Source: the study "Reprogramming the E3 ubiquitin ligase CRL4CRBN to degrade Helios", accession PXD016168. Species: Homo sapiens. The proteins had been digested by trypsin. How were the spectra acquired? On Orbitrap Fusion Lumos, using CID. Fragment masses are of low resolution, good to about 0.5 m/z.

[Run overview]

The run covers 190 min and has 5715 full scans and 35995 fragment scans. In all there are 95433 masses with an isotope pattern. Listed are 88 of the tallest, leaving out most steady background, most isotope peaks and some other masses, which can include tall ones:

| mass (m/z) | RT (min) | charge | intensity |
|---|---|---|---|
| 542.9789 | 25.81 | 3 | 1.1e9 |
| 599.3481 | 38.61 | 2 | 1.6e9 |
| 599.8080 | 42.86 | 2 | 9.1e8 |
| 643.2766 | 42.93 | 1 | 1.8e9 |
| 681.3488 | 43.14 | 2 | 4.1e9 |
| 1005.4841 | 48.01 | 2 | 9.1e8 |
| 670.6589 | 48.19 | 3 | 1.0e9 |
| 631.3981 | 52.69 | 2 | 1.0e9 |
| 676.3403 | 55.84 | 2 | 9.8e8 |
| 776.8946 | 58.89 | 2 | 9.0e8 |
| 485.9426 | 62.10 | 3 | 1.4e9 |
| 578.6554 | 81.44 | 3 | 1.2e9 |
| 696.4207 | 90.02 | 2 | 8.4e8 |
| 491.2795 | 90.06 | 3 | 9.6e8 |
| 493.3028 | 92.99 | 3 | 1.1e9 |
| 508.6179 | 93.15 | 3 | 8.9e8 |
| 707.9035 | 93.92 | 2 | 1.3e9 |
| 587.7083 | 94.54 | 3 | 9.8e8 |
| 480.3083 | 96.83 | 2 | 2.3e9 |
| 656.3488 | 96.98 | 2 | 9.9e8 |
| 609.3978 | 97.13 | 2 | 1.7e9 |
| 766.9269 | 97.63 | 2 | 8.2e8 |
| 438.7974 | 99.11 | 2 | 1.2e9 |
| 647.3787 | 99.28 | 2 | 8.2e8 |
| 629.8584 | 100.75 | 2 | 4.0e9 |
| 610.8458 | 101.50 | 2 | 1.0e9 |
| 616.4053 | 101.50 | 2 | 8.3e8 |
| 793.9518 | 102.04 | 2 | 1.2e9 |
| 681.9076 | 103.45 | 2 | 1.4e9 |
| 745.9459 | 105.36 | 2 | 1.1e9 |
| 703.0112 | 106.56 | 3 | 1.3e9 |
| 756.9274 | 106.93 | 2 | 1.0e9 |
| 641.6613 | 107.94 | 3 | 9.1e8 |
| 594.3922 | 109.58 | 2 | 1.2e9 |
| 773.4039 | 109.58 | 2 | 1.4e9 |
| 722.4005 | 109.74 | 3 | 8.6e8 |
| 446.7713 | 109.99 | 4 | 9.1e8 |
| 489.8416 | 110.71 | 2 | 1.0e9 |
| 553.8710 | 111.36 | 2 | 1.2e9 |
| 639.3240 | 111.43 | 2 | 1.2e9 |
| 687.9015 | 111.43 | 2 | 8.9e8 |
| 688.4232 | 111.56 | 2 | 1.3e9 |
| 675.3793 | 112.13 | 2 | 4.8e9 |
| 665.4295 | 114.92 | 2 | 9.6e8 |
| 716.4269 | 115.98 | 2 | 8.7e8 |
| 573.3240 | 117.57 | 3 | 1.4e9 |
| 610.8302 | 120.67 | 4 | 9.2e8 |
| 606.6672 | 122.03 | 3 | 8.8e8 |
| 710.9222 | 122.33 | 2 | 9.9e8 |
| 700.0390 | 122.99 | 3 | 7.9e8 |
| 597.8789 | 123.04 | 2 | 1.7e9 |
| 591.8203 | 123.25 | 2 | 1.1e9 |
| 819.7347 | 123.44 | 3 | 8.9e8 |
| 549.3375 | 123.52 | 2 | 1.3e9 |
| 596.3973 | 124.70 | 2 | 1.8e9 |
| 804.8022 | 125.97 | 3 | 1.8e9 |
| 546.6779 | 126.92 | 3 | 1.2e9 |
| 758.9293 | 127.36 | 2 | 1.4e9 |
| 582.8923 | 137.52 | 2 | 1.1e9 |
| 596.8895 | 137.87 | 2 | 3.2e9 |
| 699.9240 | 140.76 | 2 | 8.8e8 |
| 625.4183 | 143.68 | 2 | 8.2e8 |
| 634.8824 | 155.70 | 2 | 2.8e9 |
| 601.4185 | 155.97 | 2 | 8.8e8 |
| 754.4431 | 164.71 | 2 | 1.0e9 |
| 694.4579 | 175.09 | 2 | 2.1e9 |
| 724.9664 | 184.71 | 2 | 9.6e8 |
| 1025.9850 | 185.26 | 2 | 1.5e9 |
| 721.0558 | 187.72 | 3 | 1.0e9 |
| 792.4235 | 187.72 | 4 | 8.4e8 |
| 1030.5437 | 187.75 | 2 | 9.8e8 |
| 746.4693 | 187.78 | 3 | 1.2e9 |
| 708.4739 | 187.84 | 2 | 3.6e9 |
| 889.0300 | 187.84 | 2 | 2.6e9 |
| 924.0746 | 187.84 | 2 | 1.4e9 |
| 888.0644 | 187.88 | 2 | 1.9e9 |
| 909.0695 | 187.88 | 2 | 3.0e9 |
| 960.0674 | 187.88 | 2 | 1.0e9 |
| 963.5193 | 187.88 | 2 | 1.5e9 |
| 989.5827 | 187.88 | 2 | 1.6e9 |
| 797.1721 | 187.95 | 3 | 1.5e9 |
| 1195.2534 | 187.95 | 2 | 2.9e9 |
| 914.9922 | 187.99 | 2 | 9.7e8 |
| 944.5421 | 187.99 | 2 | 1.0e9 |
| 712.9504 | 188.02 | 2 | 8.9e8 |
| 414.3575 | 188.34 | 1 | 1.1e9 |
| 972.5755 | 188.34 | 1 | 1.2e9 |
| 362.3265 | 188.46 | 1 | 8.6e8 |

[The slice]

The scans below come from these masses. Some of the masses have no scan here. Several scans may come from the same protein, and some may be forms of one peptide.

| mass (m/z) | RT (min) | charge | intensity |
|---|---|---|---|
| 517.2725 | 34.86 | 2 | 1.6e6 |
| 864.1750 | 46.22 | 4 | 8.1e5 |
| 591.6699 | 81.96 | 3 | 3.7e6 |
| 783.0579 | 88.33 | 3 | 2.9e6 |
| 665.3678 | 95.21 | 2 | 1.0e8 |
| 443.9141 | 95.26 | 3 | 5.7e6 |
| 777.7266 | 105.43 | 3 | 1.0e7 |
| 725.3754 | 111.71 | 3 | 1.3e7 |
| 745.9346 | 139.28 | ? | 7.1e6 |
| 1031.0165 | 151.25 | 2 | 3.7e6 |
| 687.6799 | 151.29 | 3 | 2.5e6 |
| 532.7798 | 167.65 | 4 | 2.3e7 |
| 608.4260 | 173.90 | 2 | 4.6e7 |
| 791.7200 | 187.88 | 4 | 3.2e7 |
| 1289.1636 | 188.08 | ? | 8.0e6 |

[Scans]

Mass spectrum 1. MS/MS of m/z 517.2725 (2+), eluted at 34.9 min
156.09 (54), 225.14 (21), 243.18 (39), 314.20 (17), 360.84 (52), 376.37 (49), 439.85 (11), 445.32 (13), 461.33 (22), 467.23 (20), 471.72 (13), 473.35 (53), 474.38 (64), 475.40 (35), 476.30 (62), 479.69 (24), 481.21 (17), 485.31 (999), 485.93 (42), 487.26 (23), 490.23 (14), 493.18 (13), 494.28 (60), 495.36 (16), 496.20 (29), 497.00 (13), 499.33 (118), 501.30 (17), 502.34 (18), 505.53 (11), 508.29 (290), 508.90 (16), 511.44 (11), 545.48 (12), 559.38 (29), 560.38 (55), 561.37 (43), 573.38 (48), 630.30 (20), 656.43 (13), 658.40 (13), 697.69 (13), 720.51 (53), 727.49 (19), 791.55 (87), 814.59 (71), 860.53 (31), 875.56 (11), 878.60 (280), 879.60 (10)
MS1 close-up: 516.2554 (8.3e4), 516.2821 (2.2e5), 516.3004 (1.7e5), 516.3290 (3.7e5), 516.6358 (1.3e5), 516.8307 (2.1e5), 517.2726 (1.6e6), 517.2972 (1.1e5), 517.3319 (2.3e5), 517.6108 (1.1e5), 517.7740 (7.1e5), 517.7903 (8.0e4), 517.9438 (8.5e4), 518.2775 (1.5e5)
Candidate: [TMT6plex]-MIVM[Oxidation]ASH 0.99
What each peak is: 156.09 y1 | 243.18 y2 | 461.33 y4 | 560.38 y5 | 474.38 b2 | 573.38 b3 | 720.51 b4 | 791.55 b5 | 878.60 b6 | 225.14 y2-H2O | 860.53 b6-H2O | 508.29 precursor-H2O++ | 879.60 b6 M+1

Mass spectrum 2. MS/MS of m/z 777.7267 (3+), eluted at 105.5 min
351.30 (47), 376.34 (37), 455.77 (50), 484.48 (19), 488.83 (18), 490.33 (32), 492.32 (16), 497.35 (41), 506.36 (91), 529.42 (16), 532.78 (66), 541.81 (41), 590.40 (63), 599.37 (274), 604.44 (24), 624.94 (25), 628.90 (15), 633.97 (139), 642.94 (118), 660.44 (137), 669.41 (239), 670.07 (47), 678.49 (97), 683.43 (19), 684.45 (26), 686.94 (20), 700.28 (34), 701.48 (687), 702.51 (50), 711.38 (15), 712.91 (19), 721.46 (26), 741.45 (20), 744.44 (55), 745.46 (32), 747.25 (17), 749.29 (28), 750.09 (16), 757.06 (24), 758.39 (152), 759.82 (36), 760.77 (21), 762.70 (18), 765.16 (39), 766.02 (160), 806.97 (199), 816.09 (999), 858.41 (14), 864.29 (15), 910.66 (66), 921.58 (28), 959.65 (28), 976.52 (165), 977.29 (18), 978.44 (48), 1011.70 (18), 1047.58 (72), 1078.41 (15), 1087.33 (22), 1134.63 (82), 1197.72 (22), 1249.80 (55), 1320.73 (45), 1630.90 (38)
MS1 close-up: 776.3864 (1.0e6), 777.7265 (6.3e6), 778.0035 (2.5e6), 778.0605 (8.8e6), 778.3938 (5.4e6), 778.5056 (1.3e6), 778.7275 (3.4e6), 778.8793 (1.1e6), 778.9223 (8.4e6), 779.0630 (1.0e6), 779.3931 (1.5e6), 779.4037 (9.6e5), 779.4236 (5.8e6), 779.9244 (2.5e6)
Candidate: [TMT6plex]-WLMLHTADSAC[Carbamidomethyl]DPNNK[TMT6plex] 0.99
What each peak is: 376.34 y1 | 490.33 y2 | 604.44 y3 | 701.48 y4 | 351.30 y4++ | 976.52 y6 | 1047.58 y7 | 1134.63 y8 | 1320.73 y10 | 529.42 b2 | 660.44 b3 | 910.66 b5 | 455.77 b5++ | 506.36 b6++ | 541.81 b7++ | 1197.72 b8 | 599.37 b8++ | 642.94 b9++ | 678.49 b10++ | 758.39 b11++ | 1630.90 b12 | 816.09 b12++ | 921.58 b14++ | 978.44 b15++ | 684.45 y4-NH3 | 590.40 b8-H2O++ | 669.41 b10-H2O++ | 806.97 b12-H2O++

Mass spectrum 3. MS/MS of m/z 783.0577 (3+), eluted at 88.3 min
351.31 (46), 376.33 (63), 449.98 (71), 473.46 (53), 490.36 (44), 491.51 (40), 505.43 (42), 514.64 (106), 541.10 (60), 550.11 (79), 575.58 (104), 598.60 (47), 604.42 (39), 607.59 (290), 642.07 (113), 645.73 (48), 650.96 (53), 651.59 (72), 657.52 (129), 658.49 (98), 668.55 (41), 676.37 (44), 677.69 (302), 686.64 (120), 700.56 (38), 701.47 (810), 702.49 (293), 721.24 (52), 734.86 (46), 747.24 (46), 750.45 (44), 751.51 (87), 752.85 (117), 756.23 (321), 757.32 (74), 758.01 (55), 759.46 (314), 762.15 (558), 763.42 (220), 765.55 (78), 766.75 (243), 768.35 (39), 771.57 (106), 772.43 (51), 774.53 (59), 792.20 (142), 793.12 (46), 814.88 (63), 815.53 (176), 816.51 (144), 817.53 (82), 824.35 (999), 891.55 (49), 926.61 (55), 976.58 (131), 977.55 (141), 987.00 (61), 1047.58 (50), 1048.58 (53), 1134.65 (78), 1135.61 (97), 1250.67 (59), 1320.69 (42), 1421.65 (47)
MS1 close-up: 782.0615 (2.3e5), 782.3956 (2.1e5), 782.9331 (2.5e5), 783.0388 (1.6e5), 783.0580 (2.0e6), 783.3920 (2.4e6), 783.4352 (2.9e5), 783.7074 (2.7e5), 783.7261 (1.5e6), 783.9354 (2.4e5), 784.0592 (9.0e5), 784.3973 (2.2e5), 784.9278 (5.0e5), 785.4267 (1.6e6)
Relative to scan 2, this peptide measures about 15.99 Da heavier. Shared peaks include scan 2's y2, y3, y4, y4++, y6, y7, y8 and y10. Shifted by that mass, divided by the ion's charge: that scan's b3 to 676.37, b5 to 926.61, b7++ to 550.11, b8++ to 607.59, b9++ to 650.96.
Candidate: [TMT6plex]-WLM[Oxidation]LHTADSAC[Carbamidomethyl]DPNNK[TMT6plex] 0.99
What each peak is: 376.33 y1 | 490.36 y2 | 604.42 y3 | 701.47 y4 | 351.31 y4++ | 976.58 y6 | 1047.58 y7 | 1134.65 y8 | 1320.69 y10 | 1421.65 y11 | 676.37 b3 | 926.61 b5 | 550.11 b7++ | 607.59 b8++ | 650.96 b9++ | 686.64 b10++ | 766.75 b11++ | 824.35 b12++ | 642.07 b9-H2O++ | 677.69 b10-H2O++ | 977.55 b15-H2O++ | 514.64 b6++ or y12-H2O+++ | 771.57 b4-H2O or y12-NH3++ | 702.49 y4 M+1

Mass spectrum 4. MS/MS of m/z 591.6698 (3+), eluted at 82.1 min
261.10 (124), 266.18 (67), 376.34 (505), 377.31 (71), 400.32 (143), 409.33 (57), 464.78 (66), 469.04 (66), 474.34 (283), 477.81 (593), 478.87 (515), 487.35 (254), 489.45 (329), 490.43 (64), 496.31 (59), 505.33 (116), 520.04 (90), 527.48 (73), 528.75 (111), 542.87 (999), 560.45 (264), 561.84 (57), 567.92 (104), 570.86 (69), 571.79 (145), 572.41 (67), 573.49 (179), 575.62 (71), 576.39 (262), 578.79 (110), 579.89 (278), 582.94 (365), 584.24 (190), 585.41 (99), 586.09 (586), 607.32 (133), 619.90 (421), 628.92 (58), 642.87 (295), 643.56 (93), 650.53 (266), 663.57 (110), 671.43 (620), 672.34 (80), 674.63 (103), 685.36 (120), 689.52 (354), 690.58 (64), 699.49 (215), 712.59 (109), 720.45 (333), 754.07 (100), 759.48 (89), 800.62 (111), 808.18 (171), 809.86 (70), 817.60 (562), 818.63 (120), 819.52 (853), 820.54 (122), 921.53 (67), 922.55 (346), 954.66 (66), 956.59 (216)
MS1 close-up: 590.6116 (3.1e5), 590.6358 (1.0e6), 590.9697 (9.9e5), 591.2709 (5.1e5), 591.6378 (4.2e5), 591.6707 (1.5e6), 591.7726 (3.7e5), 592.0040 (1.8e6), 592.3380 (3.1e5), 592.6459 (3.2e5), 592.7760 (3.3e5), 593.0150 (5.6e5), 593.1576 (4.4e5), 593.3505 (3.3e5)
Candidate: [TMT6plex]-EDVFVHQT[Formyl]AIK[TMT6plex] 0.90
What each peak is: 376.34 y1 | 489.45 y2 | 560.45 y3 | 689.52 y4 | 817.60 y5 | 409.33 y5++ | 954.66 y6 | 477.81 y6++ | 527.48 y7++ | 650.53 y9++ | 474.34 b2 | 573.49 b3 | 720.45 b4 | 819.52 b5 | 956.59 b6 | 542.87 b7++ | 607.32 b8++ | 642.87 b9++ | 469.04 y6-H2O++ | 586.09 precursor-H2O+++ | 377.31 y1 M+1 | 490.43 y2 M+1 | 818.63 y5 M+1 | 820.54 b5 M+1

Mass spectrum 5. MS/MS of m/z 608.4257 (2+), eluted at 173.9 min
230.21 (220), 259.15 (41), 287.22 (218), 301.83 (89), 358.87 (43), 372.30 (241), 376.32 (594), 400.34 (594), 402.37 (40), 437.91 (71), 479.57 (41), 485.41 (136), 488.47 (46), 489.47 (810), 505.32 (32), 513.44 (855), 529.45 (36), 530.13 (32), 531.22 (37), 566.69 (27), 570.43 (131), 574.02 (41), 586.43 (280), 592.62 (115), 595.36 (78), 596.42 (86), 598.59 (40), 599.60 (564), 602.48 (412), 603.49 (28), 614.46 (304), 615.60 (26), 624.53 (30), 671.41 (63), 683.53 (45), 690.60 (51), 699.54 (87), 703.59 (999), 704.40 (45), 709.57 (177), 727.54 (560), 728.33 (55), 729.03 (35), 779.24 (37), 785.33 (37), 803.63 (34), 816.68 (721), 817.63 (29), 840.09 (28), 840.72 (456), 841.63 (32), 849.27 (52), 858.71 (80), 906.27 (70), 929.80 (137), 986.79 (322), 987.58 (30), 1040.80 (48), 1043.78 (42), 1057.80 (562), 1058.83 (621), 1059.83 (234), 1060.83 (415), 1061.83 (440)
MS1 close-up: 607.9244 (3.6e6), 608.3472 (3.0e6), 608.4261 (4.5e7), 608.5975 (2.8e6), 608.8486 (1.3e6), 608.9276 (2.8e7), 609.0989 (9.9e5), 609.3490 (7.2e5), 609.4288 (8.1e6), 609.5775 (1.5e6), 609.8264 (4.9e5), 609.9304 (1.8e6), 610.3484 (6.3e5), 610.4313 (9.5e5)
Candidate: [TMT6plex]-GLLTLLK[TMT6plex] 0.85 / [TMT6plex]-GLLTILK[TMT6plex] 0.05 / [TMT6plex]-GLITLIK[TMT6plex] 0.05
What each peak is under the best match: 376.32 y1 | 489.47 y2 | 602.48 y3 | 703.59 y4 | 816.68 y5 | 929.80 y6 | 287.22 b1 | 400.34 b2 | 513.44 b3 | 614.46 b4 | 727.54 b5 | 840.72 b6 | 596.42 b4-H2O | 709.57 b5-H2O | 372.30 a2 | 485.41 a3 | 586.43 a4 | 699.54 a5 | 599.60 precursor-H2O++ | 603.49 y3 M+1 | 615.60 b4 M+1 | 704.40 y4 M+1 | 817.63 y5 M+1 | 841.63 b6 M+1

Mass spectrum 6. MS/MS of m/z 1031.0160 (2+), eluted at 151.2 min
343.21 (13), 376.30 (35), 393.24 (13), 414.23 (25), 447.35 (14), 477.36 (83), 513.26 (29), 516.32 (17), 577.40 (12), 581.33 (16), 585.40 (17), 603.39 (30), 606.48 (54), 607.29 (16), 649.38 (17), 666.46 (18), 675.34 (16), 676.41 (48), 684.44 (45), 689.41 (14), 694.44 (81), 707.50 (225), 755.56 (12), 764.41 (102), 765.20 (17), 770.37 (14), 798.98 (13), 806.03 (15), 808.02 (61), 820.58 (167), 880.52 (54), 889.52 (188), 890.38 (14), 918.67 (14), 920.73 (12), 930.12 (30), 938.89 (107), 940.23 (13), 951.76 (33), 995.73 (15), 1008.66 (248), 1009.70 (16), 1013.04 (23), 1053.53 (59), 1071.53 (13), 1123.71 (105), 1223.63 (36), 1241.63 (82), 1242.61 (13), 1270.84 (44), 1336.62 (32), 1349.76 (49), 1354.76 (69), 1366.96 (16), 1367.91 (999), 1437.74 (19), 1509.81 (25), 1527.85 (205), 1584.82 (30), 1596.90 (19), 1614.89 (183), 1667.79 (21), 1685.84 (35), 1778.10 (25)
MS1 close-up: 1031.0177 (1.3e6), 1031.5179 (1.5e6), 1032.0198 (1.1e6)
Candidate: IAVYSC[Carbamidomethyl]PFDGMITETK[TMT6plex] 0.99
What each peak is: 376.30 y1 | 477.36 y2 | 606.48 y3 | 707.50 y4 | 820.58 y5 | 951.76 y6 | 1008.66 y7 | 1123.71 y8 | 1270.84 y9 | 1367.91 y10 | 684.44 y10++ | 1527.85 y11 | 764.41 y11++ | 1614.89 y12 | 808.02 y12++ | 1778.10 y13 | 889.52 y13++ | 938.89 y14++ | 447.35 b4 | 694.44 b6 | 1053.53 b9 | 1241.63 b11 | 1354.76 b12 | 1584.82 b14 | 1685.84 b15 | 1349.76 y10-H2O | 1509.81 y11-H2O | 1596.90 y12-H2O | 880.52 y13-H2O++ | 930.12 y14-H2O++ | 676.41 b6-H2O | 1223.63 b11-H2O | 1336.62 b12-H2O | 1437.74 b13-H2O | 1667.79 b15-H2O | 607.29 y3 M+1 | 1009.70 y7 M+1 | 1242.61 b11 M+1

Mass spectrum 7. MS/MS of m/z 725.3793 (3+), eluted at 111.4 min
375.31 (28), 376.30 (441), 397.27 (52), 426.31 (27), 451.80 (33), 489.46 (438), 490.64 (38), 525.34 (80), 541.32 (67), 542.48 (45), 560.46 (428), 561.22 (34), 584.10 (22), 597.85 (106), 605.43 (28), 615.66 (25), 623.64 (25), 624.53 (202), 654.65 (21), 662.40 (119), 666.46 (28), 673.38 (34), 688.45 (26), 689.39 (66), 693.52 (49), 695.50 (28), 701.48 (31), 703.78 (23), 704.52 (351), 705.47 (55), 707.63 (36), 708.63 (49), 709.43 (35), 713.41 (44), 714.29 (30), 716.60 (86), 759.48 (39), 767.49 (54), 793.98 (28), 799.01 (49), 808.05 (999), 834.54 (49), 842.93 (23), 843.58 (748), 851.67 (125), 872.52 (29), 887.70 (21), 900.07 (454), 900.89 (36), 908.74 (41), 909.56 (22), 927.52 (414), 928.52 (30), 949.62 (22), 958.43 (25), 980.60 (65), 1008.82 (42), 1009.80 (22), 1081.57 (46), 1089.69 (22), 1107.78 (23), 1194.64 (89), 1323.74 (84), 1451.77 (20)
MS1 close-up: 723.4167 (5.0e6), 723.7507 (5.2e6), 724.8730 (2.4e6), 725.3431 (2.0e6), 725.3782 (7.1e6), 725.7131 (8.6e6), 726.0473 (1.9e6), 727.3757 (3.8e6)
Candidate: [TMT6plex]-SYGETC[Carbamidomethyl]PGLEQYAIK[TMT6plex] 0.99
What each peak is: 376.30 y1 | 489.46 y2 | 560.46 y3 | 851.67 y5 | 426.31 y5++ | 980.60 y6 | 624.53 y9++ | 704.52 y10++ | 666.46 b4 | 767.49 b5 | 927.52 b6 | 1081.57 b8 | 541.32 b8++ | 1194.64 b9 | 597.85 b9++ | 1323.74 b10 | 662.40 b10++ | 1451.77 b11 | 808.05 b12++ | 843.58 b13++ | 900.07 b14++ | 490.64 y2 M+1 | 928.52 b6 M+1

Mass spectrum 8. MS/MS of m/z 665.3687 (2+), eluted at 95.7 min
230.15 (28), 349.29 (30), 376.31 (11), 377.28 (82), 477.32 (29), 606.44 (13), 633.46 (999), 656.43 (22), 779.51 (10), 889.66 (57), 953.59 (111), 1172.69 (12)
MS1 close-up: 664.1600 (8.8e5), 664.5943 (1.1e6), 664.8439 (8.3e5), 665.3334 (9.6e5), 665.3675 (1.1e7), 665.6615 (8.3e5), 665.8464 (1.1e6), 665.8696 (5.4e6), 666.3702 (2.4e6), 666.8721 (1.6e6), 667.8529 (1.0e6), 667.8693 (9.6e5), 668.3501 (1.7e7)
Candidate: [TMT6plex]-FPGEFM[Oxidation]K[TMT6plex] 0.90
What each peak is: 376.31 y1 | 953.59 y6 | 477.32 y6++ | 377.28 b1 | 349.29 a1 | 656.43 precursor-H2O++

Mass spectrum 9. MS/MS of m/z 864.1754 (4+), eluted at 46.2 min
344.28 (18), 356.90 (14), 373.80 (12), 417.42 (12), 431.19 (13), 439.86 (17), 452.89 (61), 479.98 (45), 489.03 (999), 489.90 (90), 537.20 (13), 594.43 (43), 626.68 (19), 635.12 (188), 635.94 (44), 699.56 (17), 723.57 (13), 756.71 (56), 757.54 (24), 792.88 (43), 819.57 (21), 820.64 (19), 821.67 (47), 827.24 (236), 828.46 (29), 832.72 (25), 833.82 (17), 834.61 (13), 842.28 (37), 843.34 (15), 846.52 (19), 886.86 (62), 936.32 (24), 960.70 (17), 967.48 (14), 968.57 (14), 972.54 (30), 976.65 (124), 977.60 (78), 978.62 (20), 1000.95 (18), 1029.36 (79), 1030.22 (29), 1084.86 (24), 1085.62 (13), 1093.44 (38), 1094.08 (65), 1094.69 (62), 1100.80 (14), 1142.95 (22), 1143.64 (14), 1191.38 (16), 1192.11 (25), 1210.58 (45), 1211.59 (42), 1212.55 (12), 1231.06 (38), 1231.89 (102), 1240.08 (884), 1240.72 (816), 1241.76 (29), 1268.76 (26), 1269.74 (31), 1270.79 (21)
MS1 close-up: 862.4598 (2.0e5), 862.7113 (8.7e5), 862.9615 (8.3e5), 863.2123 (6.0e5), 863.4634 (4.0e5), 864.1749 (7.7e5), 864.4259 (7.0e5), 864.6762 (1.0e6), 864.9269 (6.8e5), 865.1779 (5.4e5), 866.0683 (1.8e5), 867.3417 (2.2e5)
Candidate: [TMT6plex]-RPQYSNPPVQGEVMEGADNQGAGEQ[Deamidated]GRPVR 0.30 / [TMT6plex]-RPQYSN[Deamidated]PPVQGEVMEGADNQGAGEQGRPVR 0.20 / [TMT6plex]-RPQYSNPPVQGEVMEGADN[Deamidated]QGAGEQGRPVR 0.20 / [TMT6plex]-RPQYSNPPVQGEVMEGADNQ[Deamidated]GAGEQGRPVR 0.15
What each peak is under the best match: 842.28 y7 | 886.86 y17++ | 1142.95 y22++ | 1240.08 y24++ | 827.24 y24+++ | 1268.76 b9 | 635.12 b9++ | 1231.89 y24-NH3++ | 594.43 b3-NH3 | 843.34 y7 M+1

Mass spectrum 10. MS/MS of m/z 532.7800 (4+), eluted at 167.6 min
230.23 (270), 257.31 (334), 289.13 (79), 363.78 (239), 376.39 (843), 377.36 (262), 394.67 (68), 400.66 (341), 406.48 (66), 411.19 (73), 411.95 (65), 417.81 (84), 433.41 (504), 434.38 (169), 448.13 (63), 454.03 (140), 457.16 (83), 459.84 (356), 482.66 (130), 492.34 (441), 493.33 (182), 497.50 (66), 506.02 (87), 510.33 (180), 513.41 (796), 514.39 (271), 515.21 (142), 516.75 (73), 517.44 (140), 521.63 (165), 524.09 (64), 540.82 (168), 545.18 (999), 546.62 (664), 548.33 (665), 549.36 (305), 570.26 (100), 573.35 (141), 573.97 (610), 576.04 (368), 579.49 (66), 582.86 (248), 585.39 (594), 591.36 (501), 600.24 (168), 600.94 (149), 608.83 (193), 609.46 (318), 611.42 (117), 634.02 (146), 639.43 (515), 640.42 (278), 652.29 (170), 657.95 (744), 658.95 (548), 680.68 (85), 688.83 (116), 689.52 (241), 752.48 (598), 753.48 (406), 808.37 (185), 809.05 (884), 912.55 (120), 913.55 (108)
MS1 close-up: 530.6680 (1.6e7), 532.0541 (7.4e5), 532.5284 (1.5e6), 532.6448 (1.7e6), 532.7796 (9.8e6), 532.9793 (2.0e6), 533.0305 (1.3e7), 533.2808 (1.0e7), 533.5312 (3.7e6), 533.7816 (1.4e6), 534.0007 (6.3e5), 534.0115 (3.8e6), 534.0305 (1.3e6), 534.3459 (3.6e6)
Candidate: not identified

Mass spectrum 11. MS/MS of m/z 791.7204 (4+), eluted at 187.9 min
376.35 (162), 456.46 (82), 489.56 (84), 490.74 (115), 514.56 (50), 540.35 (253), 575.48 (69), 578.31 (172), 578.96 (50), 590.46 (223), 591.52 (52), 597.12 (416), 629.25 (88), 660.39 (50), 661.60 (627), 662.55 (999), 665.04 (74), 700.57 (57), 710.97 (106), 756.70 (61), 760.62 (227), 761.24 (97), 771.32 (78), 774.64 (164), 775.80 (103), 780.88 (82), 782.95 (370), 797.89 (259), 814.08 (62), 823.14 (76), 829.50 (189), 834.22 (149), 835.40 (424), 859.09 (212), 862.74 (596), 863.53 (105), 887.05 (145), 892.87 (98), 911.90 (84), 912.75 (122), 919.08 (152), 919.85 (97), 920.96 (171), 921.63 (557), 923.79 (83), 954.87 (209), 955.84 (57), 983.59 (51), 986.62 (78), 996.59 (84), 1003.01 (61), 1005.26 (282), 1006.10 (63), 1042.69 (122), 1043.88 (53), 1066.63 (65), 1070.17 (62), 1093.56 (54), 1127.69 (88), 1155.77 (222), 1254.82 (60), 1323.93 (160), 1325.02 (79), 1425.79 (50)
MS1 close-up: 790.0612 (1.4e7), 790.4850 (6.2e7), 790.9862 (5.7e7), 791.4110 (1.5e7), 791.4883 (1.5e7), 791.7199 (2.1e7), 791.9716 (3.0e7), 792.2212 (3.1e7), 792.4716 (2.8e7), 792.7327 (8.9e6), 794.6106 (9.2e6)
Candidate: [TMT6plex]-K[TMT6plex]YETVIMPVFGIATPFHIATIK[TMT6plex] 0.99
What each peak is: 376.35 y1 | 489.56 y2 | 590.46 y3 | 661.60 y4 | 774.64 y5 | 456.46 y6++ | 1155.77 y8 | 629.25 y9++ | 823.14 y13++ | 920.96 y15++ | 986.62 y16++ | 540.35 b5++ | 597.12 b6++ | 1323.93 b7 | 662.55 b7++ | 710.97 b8++ | 760.62 b9++ | 834.22 b10++ | 862.74 b11++ | 919.08 b12++ | 954.87 b13++ | 1005.26 b14++ | 835.40 b18+++ | 859.09 b19+++ | 892.87 b20+++ | 814.08 y13-H2O++ | 591.52 y3 M+1 | 775.80 y5 M+1 | 1325.02 b7 M+1

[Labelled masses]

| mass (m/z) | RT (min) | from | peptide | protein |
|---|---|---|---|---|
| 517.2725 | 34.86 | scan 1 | [TMT6plex]-MIVM[Oxidation]ASH | CCT8 |
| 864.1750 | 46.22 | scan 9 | [TMT6plex]-RPQYSNPPVQGEVMEGADNQGAGEQ[Deamidated]GRPVR (site uncertain) | YBX1 |
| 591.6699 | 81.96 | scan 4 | [TMT6plex]-EDVFVHQT[Formyl]AIK[TMT6plex] | YBX1 (or a close relative) |
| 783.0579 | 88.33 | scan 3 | [TMT6plex]-WLM[Oxidation]LHTADSAC[Carbamidomethyl]DPNNK[TMT6plex] | WASHC5 |
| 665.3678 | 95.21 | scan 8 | [TMT6plex]-FPGEFM[Oxidation]K[TMT6plex] | SUPT16H |
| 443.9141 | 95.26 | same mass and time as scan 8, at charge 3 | [TMT6plex]-FPGEFM[Oxidation]K[TMT6plex] | SUPT16H |
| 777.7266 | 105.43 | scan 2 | [TMT6plex]-WLMLHTADSAC[Carbamidomethyl]DPNNK[TMT6plex] | WASHC5 |
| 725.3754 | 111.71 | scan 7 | [TMT6plex]-SYGETC[Carbamidomethyl]PGLEQYAIK[TMT6plex] | CCT8 |
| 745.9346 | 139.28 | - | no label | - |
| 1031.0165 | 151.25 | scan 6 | IAVYSC[Carbamidomethyl]PFDGMITETK[TMT6plex] | CCT8 |
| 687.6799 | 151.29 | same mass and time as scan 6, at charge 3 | IAVYSC[Carbamidomethyl]PFDGMITETK[TMT6plex] | CCT8 |
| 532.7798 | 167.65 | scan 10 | no label | - |
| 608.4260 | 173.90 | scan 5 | [TMT6plex]-GLLTLLK[TMT6plex] | WASHC5 (or a close relative) |
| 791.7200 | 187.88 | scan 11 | [TMT6plex]-K[TMT6plex]YETVIMPVFGIATPFHIATIK[TMT6plex] | SUPT16H |
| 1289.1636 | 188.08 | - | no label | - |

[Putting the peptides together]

- Scans 1, 6 and 7: 3 peptides of T-complex protein 1 subunit theta (CCT8, P50990). These scans cover residues 85-91, 239-254 and 425-439 of its 548 residues.
- Scans 2, 3 and 5: 2 peptides of WASH complex subunit 5 (WASHC5, Q12768). These scans cover residues 375-390 and 1079-1085 of its 1159 residues. 1 of the peptides could also come from a close relative.
- Scans 4 and 9: 2 peptides of Y-box-binding protein 1 (YBX1, P67809). These scans cover residues 82-92 and 205-234 of its 324 residues. 1 of the peptides could also come from a close relative.
- Scans 8 and 11: 2 peptides of FACT complex subunit SPT16 (SUPT16H, Q9Y5B9). These scans cover residues 142-148 and 534-555 of its 1047 residues.